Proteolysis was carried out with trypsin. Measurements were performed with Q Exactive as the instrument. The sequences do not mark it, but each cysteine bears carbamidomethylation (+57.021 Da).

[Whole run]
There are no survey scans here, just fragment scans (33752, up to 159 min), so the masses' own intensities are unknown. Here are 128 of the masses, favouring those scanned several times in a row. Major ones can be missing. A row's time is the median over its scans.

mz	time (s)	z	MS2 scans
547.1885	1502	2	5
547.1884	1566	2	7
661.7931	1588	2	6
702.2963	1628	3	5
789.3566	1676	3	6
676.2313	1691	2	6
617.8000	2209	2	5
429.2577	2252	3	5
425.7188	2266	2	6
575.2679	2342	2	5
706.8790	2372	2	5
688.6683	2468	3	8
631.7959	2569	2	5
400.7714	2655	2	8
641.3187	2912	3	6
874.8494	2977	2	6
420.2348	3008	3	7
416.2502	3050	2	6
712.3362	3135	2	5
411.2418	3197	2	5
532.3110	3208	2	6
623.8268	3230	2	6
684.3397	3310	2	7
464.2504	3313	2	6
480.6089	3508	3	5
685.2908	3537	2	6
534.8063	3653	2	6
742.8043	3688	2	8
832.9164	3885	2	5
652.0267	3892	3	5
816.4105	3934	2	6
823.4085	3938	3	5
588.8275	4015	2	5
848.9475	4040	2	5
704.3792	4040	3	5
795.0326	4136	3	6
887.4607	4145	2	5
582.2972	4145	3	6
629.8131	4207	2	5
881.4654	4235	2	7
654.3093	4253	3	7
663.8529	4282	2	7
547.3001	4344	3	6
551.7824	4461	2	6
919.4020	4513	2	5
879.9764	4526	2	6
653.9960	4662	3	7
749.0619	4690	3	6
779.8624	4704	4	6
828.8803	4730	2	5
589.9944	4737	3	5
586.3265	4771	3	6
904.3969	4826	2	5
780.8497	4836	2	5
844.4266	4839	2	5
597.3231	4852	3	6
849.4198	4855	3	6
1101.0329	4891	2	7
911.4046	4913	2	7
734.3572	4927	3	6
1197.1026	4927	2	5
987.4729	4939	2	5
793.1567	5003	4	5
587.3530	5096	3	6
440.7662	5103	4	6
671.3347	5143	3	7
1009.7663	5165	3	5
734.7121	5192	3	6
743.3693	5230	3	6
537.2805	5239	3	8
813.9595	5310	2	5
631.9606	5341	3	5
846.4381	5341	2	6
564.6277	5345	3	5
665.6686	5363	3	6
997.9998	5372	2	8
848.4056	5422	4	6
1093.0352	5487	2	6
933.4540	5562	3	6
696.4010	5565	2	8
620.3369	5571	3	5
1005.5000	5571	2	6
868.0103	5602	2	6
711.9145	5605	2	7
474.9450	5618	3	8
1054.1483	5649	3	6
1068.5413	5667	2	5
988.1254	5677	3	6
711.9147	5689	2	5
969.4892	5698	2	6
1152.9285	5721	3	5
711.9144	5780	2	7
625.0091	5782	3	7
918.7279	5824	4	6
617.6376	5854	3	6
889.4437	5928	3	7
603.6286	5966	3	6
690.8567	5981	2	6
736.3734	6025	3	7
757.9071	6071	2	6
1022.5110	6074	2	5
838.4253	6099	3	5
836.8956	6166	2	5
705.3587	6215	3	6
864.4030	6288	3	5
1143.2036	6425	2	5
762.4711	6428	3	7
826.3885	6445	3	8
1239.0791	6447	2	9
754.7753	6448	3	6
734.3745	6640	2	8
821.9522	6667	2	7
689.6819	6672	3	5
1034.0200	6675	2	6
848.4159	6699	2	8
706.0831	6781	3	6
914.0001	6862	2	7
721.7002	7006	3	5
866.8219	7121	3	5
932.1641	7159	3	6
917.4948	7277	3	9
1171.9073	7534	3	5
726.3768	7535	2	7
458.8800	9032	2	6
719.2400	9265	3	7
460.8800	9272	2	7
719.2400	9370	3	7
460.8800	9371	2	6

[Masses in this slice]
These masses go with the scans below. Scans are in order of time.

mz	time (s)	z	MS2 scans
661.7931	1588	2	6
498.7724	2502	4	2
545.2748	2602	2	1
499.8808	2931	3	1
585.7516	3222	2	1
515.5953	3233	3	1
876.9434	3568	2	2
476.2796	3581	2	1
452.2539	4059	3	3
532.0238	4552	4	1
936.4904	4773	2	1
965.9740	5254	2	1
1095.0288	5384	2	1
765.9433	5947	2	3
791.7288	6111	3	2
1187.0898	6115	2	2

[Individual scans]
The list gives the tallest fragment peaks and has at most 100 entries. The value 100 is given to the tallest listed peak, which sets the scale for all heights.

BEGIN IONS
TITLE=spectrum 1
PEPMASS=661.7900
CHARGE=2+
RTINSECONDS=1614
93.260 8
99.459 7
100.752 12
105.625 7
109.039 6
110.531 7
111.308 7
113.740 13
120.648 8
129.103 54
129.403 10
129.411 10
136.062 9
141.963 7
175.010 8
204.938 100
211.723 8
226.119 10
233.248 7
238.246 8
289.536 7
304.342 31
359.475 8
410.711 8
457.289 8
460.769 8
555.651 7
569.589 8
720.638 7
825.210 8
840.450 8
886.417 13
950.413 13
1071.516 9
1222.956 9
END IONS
Ranked matches:
1) KDEDLTDDDTR, probability 60%
2) none of these, probability 40%
Explained peaks: y8 = 950.413, b2-H2O = 226.119

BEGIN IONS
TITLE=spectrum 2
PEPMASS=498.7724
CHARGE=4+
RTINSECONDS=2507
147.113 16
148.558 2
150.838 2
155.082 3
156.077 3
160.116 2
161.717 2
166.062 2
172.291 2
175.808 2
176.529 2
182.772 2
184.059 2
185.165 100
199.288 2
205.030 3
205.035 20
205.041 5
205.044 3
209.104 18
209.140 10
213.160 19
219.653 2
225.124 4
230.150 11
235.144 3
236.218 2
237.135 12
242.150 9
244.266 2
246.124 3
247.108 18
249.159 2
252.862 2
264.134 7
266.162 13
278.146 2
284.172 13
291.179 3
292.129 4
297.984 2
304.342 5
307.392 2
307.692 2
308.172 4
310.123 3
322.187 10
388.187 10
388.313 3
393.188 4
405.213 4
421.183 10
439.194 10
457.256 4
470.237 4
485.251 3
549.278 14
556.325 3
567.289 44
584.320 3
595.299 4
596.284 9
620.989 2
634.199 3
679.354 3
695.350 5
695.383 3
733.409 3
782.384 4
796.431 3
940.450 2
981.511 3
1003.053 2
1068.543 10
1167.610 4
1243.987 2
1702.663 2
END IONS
Ranked matches:
1) VIQYLAHVSGQTKPGEHK, probability 99%
Explained peaks: a2 = 185.165, y5 = 567.289, b2 = 213.160, AH internal = 209.104, y1 = 147.113, y5-H2O = 549.278, y2-H2O = 266.162, y2 = 284.172, HV internal = 237.135, TK internal = 230.150, LAH internal = 322.187, PGEH internal = 421.183, y10 = 1068.543, HV-CO internal = 209.140, IQ internal = 242.150, QY-CO internal = 264.134, QY internal = 292.129, y11 = 1167.610, AHV internal = 308.172, IQY internal = 405.213, y4 = 470.237, y7 = 796.431, PG internal = 155.082, y13-H2O^2 = 679.354, YLAH internal = 485.251, y9 = 981.511, y6 = 695.383

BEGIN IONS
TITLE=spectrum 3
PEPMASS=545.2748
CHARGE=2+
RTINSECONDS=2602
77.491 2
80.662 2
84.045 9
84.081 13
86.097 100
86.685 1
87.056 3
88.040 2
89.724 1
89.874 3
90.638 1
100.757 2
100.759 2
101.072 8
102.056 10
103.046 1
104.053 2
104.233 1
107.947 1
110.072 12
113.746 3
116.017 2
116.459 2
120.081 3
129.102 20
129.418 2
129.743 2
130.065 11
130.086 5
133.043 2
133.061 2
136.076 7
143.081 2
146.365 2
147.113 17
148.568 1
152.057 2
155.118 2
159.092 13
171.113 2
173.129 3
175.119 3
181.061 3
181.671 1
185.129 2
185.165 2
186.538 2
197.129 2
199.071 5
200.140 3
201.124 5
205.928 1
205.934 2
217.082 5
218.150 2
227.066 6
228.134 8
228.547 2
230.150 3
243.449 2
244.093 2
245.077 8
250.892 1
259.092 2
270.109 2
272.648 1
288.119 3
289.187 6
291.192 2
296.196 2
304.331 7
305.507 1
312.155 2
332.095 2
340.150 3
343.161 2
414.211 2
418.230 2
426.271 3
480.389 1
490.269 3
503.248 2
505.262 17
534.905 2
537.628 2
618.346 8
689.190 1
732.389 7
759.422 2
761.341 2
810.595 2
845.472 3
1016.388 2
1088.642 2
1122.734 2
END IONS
Ranked matches:
1) EDINISEAAK, probability 99%
Explained peaks: immonium L/I = 86.097, y1-H2O = 129.102, y5 = 505.262, y1 = 147.113, immonium K-NH3 = 84.081, a1 = 102.056, immonium E-H2O = 84.045, b2 = 245.077, y6 = 618.346, IN internal = 228.134, y7 = 732.389, b2-H2O = 227.066, y3 = 289.187, y2-NH3 = 201.124, y1-NH3 = 130.086, a2 = 217.082, y2-H2O = 200.140, SEA internal = 288.119, b3-H2O = 340.150, immonium N = 87.056, y8 = 845.472, y2 = 218.150, immonium D = 88.040, DIN internal = 343.161, y4 = 418.230, AA internal = 143.081, SEA-H2O internal = 270.109

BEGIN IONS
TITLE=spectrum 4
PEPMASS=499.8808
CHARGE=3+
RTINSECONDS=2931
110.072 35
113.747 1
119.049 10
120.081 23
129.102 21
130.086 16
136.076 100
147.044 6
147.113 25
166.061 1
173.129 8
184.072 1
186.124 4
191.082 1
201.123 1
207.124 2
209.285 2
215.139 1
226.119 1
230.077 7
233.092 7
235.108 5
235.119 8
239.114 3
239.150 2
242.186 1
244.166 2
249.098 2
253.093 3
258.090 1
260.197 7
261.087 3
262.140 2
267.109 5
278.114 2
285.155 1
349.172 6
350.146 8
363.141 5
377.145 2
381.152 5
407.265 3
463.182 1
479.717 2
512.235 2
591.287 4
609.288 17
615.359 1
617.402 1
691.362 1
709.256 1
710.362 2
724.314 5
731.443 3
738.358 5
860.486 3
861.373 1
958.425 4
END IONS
Ranked matches:
1) YNDFPHDPYSDK, probability 99%
Explained peaks: immonium Y = 136.076, immonium H = 110.072, y1 = 147.113, immonium F = 120.081, y1-H2O = 129.102, y5 = 609.288, y1-NH3 = 130.086, PH internal = 235.119, PHD internal = 350.146, ND internal = 230.077, y3 = 349.172, y6 = 724.314, y8 = 958.425, HD internal = 253.093, b2-NH3 = 261.087, y2 = 262.140, NDF internal = 377.145, PH-CO internal = 207.124, y8^2 = 479.717, y4 = 512.235, b2 = 278.114, DPYS internal = 463.182, y7 = 861.373

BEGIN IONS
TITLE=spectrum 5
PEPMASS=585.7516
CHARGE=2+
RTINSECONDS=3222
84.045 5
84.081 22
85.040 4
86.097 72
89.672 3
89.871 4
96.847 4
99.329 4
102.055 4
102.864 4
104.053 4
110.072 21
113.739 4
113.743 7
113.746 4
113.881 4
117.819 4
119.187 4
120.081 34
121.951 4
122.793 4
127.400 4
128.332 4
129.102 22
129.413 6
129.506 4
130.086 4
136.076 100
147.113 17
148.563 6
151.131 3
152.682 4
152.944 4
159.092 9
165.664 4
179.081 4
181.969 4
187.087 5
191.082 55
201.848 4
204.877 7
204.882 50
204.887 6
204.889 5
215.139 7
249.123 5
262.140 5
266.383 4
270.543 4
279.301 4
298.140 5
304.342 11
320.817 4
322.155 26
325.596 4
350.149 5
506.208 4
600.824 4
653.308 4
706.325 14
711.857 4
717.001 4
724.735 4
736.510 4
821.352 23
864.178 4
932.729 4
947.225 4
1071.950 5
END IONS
Ranked matches:
1) YWDSLDEDK, probability 75%
2) none of these, probability 25%
Explained peaks: immonium Y = 136.076, immonium L/I = 86.097, a2 = 322.155, y7 = 821.352, immonium K-NH3 = 84.081, y1-H2O = 129.102, y1 = 147.113, y6 = 706.325, immonium W = 159.092, y2 = 262.140, b2 = 350.149, immonium E-H2O = 84.045, y4 = 506.208, immonium E = 102.055, y1-NH3 = 130.086

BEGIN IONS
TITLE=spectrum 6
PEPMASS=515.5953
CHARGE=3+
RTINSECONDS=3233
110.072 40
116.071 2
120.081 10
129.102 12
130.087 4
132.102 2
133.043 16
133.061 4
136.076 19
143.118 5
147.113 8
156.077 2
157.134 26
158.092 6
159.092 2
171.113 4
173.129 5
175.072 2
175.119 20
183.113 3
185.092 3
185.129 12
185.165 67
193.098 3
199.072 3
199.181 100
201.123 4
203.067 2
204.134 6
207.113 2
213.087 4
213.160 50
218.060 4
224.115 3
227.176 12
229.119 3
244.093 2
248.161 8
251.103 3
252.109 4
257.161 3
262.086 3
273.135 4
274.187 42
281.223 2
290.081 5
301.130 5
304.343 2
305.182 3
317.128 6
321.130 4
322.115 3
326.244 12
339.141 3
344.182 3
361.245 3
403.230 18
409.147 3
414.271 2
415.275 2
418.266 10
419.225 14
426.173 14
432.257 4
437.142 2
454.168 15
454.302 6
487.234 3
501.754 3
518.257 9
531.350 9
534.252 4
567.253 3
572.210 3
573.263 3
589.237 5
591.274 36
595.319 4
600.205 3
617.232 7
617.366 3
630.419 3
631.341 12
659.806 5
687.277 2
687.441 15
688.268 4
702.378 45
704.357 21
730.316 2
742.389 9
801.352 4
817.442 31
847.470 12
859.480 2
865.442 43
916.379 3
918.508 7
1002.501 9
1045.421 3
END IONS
Ranked matches:
1) LIDSNHYALDEVR, probability 99%
Explained peaks: a2 = 199.181, y6 = 702.378, y7 = 865.442, y2 = 274.187, immonium H = 110.072, y1 = 175.119, immonium Y = 136.076, y3 = 403.230, DSNH internal = 454.168, y5 = 631.341, b2 = 227.176, y8 = 1002.501, y4 = 518.257, y1-NH3 = 158.092, y11^2 = 659.806, SNH-H2O internal = 321.130, SNH internal = 339.141, y2-NH3 = 257.161, y8^2 = 501.754

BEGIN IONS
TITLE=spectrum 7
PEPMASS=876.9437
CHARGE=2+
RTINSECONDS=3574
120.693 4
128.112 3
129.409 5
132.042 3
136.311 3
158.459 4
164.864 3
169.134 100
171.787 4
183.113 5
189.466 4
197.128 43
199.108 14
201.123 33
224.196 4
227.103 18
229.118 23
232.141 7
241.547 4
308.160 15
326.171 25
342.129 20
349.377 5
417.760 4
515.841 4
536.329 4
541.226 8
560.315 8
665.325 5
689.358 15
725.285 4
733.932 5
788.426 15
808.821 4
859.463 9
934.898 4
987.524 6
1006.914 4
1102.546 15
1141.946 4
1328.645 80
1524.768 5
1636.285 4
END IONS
Ranked matches:
1) EVPVPEDQAVETINGR, probability 99%
Explained peaks: VP-CO internal = 169.134, y12 = 1328.645, VP internal = 197.128, a2 = 201.123, b3 = 326.171, b2 = 229.118, PED internal = 342.129, PE internal = 227.103, y7 = 788.426, b3-H2O = 308.160, y6 = 689.358, y10 = 1102.546, PE-CO internal = 199.108, y8 = 859.463, y5 = 560.315, PEDQA internal = 541.226, y2 = 232.141, y9 = 987.524, y14 = 1524.768

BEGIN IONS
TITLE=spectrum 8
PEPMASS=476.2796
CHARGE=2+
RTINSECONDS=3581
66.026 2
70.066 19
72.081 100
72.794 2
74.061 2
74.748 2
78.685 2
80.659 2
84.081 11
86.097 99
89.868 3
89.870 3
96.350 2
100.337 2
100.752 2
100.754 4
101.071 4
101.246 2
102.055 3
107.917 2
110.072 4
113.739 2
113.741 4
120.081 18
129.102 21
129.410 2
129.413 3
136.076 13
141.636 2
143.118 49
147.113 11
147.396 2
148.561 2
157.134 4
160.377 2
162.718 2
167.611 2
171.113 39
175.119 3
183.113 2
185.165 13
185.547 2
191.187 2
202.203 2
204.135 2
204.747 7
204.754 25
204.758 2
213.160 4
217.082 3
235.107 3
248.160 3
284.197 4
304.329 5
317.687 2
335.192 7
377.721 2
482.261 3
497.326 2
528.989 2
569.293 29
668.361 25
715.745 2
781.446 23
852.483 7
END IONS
Ranked matches:
1) VALVSFSTK, probability 75%
2) none of these, probability 25%
Explained peaks: immonium V = 72.081, immonium L/I = 86.097, a2 = 143.118, b2 = 171.113, y5 = 569.293, y6 = 668.361, y7 = 781.446, y1-H2O = 129.102, immonium F = 120.081, LV-CO internal = 185.165, y1 = 147.113, immonium K-NH3 = 84.081, y3 = 335.192, y8 = 852.483, b3 = 284.197, LV internal = 213.160, y4 = 482.261, SF internal = 235.107, y2 = 248.160, immonium T = 74.061

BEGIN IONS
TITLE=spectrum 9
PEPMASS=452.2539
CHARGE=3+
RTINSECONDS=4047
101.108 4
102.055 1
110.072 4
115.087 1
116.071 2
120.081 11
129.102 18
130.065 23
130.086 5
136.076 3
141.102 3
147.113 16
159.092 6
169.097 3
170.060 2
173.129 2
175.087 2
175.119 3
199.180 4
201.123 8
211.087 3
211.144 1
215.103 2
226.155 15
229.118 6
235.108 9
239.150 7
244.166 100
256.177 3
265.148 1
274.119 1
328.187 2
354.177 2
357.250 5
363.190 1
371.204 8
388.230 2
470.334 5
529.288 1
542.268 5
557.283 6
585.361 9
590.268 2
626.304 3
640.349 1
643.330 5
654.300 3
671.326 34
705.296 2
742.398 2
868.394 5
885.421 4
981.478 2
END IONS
Ranked matches:
1) VRDWNVDLIPK, probability 99%
Explained peaks: y2 = 244.166, b5 = 671.326, y1-H2O = 129.102, y1 = 147.113, y2-H2O = 226.155, b2-NH3^2 = 120.081, y5 = 585.361, b3 = 371.204, DL-CO internal = 201.123, b2-NH3 = 239.150, b4 = 557.283, DL internal = 229.118, immonium W = 159.092, a5 = 643.330, y1-NH3 = 130.086, y3 = 357.250, y4 = 470.334, b7-NH3 = 868.394, immonium K = 101.108, b7 = 885.421, b2 = 256.177, b5-NH3 = 654.300, VD internal = 215.103, VDL internal = 328.187, b8-NH3 = 981.478, b3-NH3 = 354.177, IP internal = 211.144, a4 = 529.288

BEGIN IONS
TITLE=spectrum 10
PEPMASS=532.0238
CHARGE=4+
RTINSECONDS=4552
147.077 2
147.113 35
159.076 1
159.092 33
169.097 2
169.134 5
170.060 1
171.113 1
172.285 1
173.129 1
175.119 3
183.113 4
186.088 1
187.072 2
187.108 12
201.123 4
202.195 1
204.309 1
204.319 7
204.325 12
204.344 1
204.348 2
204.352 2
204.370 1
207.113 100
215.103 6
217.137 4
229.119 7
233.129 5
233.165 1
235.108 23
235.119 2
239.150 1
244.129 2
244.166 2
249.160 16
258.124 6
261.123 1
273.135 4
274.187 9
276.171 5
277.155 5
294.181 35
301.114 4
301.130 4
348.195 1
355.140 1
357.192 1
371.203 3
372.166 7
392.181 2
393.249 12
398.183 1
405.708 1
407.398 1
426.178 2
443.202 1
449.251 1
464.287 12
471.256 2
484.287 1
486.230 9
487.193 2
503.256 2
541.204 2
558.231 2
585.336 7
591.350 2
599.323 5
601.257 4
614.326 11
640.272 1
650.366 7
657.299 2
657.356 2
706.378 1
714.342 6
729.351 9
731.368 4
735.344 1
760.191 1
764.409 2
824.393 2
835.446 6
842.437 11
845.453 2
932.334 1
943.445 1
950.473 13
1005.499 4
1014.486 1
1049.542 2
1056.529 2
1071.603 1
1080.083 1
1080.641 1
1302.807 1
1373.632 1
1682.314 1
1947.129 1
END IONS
Ranked matches:
1) AYLDVRDDKVDANWAVFK, probability 99%
Explained peaks: a2 = 207.113, y2 = 294.181, y1 = 147.113, immonium W = 159.092, b2 = 235.108, y8 = 950.473, y4 = 464.287, DV-CO internal = 187.108, y3 = 393.249, b13-H2O^2 = 729.351, DVRD internal = 486.230, LD internal = 229.119, ANW internal = 372.166, y5 = 650.366, y7 = 835.446, DV internal = 215.103, WA internal = 258.124, y2-H2O = 276.171, y2-NH3 = 277.155, LD-CO internal = 201.123, NW internal = 301.130, NW-CO internal = 273.135, DAN internal = 301.114, DVR internal = 371.203, y9 = 1049.542, y6 = 764.409, DA internal = 187.072, DK internal = 244.129, DANW internal = 487.193, YLD internal = 392.181, AV internal = 171.113, DA-CO internal = 159.076, ANWA internal = 443.202, b3 = 348.195, WAV internal = 357.192, LDVR internal = 484.287, AN internal = 186.088

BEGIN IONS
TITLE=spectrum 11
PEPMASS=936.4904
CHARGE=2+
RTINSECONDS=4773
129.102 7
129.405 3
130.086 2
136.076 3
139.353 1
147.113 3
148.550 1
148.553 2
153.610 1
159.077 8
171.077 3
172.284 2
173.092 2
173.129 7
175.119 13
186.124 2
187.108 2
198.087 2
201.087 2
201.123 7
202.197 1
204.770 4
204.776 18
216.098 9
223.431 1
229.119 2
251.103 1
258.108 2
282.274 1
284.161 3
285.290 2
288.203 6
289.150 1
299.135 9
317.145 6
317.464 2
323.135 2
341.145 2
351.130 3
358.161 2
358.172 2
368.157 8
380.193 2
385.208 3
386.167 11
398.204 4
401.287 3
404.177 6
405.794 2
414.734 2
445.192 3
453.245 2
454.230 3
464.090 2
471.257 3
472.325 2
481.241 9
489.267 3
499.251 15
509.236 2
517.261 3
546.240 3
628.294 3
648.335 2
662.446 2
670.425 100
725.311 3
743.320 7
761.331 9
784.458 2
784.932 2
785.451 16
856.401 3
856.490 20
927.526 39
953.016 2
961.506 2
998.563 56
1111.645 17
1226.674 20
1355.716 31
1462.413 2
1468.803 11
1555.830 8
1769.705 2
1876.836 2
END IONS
Ranked matches:
1) TGGTSIEDIAAADPTAIIR, probability 99%
Explained peaks: y6 = 670.425, y10 = 998.563, y9 = 927.526, y13 = 1355.716, y12 = 1226.674, y8 = 856.490, y11 = 1111.645, y7 = 785.451, b6-H2O = 499.251, y1 = 175.119, b5-H2O = 386.167, y14 = 1468.803, b3 = 216.098, b8 = 761.331, b4-H2O = 299.135, b2 = 159.077, y15 = 1555.830, SI-CO internal = 173.129, SI internal = 201.123, b8-H2O = 743.320, b5 = 404.177, b4 = 317.145, y2 = 288.203, a6 = 489.267, y3 = 401.287, b6 = 517.261, b7-H2O = 628.294, b9-H2O = 856.401, SIED internal = 445.192, AAD internal = 258.108, TA internal = 173.092, b3-H2O = 198.087, y4 = 472.325, IED internal = 358.161, DI internal = 229.119, a4 = 289.150

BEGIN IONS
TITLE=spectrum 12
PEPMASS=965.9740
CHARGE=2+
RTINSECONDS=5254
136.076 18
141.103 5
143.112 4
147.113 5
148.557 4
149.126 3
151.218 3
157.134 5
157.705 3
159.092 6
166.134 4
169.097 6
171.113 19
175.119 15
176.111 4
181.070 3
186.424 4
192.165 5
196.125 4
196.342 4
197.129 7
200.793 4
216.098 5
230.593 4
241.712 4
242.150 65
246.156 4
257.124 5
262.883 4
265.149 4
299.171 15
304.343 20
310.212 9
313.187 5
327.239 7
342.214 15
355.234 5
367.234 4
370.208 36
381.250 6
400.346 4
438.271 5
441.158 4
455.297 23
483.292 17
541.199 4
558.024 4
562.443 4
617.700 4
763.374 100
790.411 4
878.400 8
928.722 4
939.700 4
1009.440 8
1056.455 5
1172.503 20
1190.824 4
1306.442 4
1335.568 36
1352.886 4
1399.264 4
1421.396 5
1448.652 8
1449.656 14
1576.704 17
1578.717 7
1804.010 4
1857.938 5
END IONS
Ranked matches: unassigned

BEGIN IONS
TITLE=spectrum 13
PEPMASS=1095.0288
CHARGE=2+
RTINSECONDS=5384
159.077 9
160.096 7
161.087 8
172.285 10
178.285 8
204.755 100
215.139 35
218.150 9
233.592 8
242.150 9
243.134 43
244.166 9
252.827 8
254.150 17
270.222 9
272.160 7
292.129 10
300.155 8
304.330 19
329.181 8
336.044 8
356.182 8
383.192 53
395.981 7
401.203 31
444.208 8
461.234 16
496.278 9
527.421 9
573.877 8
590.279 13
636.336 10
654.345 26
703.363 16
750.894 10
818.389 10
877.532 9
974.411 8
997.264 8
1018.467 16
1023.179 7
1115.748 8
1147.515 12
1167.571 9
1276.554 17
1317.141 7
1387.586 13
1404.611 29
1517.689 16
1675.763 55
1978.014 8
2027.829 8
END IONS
Ranked matches:
1) LEGTIGTLQEEAEDLENEAK, probability 99%
Explained peaks: y15 = 1675.763, b4-H2O = 383.192, b2 = 243.134, a2 = 215.139, b4 = 401.203, y12 = 1404.611, b7-H2O = 654.345, y11 = 1276.554, y4 = 461.234, y9 = 1018.467, y6 = 703.363, y13 = 1517.689, y12-NH3 = 1387.586, y5 = 590.279, y10 = 1147.515, y7 = 818.389, y2 = 218.150, GT internal = 159.077, b5-H2O = 496.278, LQ internal = 242.150, b3 = 300.155, y4-NH3 = 444.208, y3-H2O = 329.181, a3 = 272.160

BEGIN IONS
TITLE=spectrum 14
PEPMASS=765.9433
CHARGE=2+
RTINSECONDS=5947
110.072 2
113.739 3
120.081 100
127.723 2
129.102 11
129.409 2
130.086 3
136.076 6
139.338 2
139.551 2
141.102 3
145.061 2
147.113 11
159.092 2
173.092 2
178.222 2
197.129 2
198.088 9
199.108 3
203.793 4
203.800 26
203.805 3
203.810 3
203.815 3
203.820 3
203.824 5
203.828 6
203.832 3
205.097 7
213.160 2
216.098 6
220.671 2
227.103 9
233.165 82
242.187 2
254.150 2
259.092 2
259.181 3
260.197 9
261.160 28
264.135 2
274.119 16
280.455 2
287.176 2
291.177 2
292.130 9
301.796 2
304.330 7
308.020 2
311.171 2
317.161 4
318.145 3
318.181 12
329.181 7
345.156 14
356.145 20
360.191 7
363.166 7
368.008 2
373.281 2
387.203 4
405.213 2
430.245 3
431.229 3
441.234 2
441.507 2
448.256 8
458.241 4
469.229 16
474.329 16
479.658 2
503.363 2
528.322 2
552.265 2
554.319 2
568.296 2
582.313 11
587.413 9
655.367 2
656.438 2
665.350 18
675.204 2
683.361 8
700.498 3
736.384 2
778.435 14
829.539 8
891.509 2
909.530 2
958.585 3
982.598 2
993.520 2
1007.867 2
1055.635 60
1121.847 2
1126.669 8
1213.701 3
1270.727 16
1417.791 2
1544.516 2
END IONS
Ranked matches:
1) LFGSAPEEIITLLK, probability 75%
2) none of these, probability 25%
Explained peaks: immonium F = 120.081, a2 = 233.165, y9 = 1055.635, b2 = 261.160, PEE internal = 356.145, y12 = 1270.727, PEEI internal = 469.229, FGS-H2O internal = 274.119, y4 = 474.329, b3 = 318.181, y1 = 147.113, PEEII internal = 582.313, y1-H2O = 129.102, GSA-H2O internal = 198.088, y2 = 260.197, y5 = 587.413, PE internal = 227.103, FGS internal = 292.130, PEEIIT internal = 683.361, y7 = 829.539, y10 = 1126.669, FGSA internal = 363.166, FG internal = 205.097, GSA internal = 216.098, b4-H2O = 387.203, b5-H2O = 458.241, y1-NH3 = 130.086, y8 = 958.585, y6 = 700.498, PE-CO internal = 199.108, y11 = 1213.701, b4 = 405.213, EE internal = 259.092, y2-H2O = 242.187, y13 = 1417.791, y3 = 373.281, GS internal = 145.061, y9^2 = 528.322

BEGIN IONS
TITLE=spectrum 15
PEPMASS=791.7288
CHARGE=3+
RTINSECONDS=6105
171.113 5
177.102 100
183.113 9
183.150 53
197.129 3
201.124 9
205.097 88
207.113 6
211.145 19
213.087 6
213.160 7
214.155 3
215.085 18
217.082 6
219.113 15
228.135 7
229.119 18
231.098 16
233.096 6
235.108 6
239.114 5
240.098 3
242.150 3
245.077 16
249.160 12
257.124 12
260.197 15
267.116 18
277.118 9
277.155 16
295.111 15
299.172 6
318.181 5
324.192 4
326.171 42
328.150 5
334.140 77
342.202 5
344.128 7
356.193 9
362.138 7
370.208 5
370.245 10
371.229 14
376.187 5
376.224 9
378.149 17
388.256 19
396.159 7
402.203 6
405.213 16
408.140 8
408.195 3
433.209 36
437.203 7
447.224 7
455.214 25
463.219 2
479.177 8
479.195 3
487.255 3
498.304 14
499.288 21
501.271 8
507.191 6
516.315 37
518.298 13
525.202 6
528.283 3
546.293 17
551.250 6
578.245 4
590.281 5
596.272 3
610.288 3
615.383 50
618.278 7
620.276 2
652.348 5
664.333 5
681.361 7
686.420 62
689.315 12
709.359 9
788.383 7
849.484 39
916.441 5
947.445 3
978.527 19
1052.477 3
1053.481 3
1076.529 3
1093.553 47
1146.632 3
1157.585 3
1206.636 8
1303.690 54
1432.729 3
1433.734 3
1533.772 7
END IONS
Ranked matches:
1) GFEVLYMTEPIDEYAVQQLK, probability 99%
Explained peaks: a2 = 177.102, b2 = 205.097, b3 = 334.140, y6 = 686.420, y11 = 1303.690, PI-CO internal = 183.150, y5 = 615.383, y9 = 1093.553, PID internal = 326.171, y7 = 849.484, y4 = 516.315, b4 = 433.209, EPID internal = 455.214, y4-NH3 = 499.288, y8 = 978.527, y3 = 388.256, PI internal = 211.145, MT-H2O internal = 215.085, YM-CO internal = 267.116, EV internal = 229.119, YMT-H2O internal = 378.149, b5 = 546.293, TE internal = 231.098, a4 = 405.213, LY internal = 277.155, DE internal = 245.077, YM internal = 295.111, y2 = 260.197, y4-H2O = 498.304, y3-NH3 = 371.229, a5 = 518.298, LY-CO internal = 249.160, QQ internal = 257.124, PIDEYA internal = 689.315, y3-H2O = 370.245, FE internal = 277.118, EV-CO internal = 201.124, b6 = 709.359, VQQ internal = 356.193, VLY internal = 376.224, y10 = 1206.636, DEYA internal = 479.177, DEY internal = 408.140, a6 = 681.361, VQ internal = 228.135, MTE internal = 362.138, YMT internal = 396.159, y13 = 1533.772, MTE-H2O internal = 344.128, VL internal = 213.160, PIDEY internal = 618.278, TE-H2O internal = 213.087, AVQ internal = 299.172, YMTE internal = 525.202, DE-CO internal = 217.082, MT internal = 233.096, YA internal = 235.108, YA-CO internal = 207.113, TEP internal = 328.150, EVL internal = 342.202, QQL internal = 370.208, AV internal = 171.113, FEV internal = 376.187, y11^2 = 652.348, EVL-H2O internal = 324.192, QL-CO internal = 214.155, y12 iso1 = 1433.734, b9-H2O iso1 = 1053.481, y12 = 1432.729, y9-NH3 = 1076.529, QL internal = 242.150, b9-H2O = 1052.477, LYM internal = 408.195, b5-H2O = 528.283, EYAV internal = 463.219

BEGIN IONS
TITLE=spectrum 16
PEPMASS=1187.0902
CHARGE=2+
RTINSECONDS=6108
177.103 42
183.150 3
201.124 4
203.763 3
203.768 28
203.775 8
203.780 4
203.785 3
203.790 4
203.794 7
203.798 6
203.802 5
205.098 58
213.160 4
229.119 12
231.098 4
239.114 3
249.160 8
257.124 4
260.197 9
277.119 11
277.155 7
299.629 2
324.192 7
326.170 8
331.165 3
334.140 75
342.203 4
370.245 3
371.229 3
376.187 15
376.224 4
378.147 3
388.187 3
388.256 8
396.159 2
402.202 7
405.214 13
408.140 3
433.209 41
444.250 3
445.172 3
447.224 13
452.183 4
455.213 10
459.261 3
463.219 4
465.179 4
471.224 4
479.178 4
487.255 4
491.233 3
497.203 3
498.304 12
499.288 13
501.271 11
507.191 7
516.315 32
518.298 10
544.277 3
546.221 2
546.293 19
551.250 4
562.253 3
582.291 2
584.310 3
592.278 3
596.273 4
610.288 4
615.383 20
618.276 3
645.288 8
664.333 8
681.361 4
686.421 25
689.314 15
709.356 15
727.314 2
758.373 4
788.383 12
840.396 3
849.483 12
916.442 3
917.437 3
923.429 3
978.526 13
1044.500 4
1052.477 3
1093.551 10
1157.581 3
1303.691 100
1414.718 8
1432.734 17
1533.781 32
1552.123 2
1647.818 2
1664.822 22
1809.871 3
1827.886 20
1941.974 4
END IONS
Same neutral mass as scan 15, in a different charge state and at about the same time. Recurring here: scan 15's y5, y6, y7, y8, y9, y11, y12 and y13.
Ranked matches:
1) GFEVLYMTEPIDEYAVQQLK, probability 99%
Explained peaks: y11 = 1303.691, b3 = 334.140, b2 = 205.098, a2 = 177.103, b4 = 433.209, y4 = 516.315, y13 = 1533.781, y6 = 686.421, y14 = 1664.822, y5 = 615.383, y15 = 1827.886, b5 = 546.293, y12 = 1432.734, b6 = 709.356, FEV internal = 376.187, PIDEYA internal = 689.314, y8 = 978.526, y4-NH3 = 499.288, a4 = 405.214, y7 = 849.483, y4-H2O = 498.304, EV internal = 229.119, FE internal = 277.119, y9 = 1093.551, a5 = 518.298, EPID internal = 455.213, y2 = 260.197, y12-H2O = 1414.718, y3 = 388.256, LY-CO internal = 249.160, PID internal = 326.170, EVL-H2O internal = 324.192, LY internal = 277.155, QQ internal = 257.124, VL internal = 213.160, a6 = 681.361, DEYA internal = 479.178, VLY internal = 376.224, EVL internal = 342.203, TE internal = 231.098, EV-CO internal = 201.124, EYAV internal = 463.219, DEY internal = 408.140, y3-H2O = 370.245, PIDEY internal = 618.276, y3-NH3 = 371.229, b7 = 840.396, b8-H2O = 923.429, b9-H2O = 1052.477, y15-H2O = 1809.871, YMT-H2O internal = 378.147, YMT internal = 396.159

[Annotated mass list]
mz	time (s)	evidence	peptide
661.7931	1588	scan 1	KDEDLTDDDTR (uncertain)
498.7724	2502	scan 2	VIQYLAHVSGQTKPGEHK
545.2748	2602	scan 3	EDINISEAAK
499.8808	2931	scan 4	YNDFPHDPYSDK
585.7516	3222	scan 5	YWDSLDEDK (uncertain)
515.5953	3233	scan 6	LIDSNHYALDEVR
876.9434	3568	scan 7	EVPVPEDQAVETINGR
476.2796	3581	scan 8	VALVSFSTK (uncertain)
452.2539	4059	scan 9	VRDWNVDLIPK
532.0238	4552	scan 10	AYLDVRDDKVDANWAVFK
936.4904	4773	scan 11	TGGTSIEDIAAADPTAIIR
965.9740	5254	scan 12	no label
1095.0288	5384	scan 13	LEGTIGTLQEEAEDLENEAK
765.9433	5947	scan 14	LFGSAPEEIITLLK (uncertain)
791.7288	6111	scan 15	GFEVLYMTEPIDEYAVQQLK
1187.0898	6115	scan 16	GFEVLYMTEPIDEYAVQQLK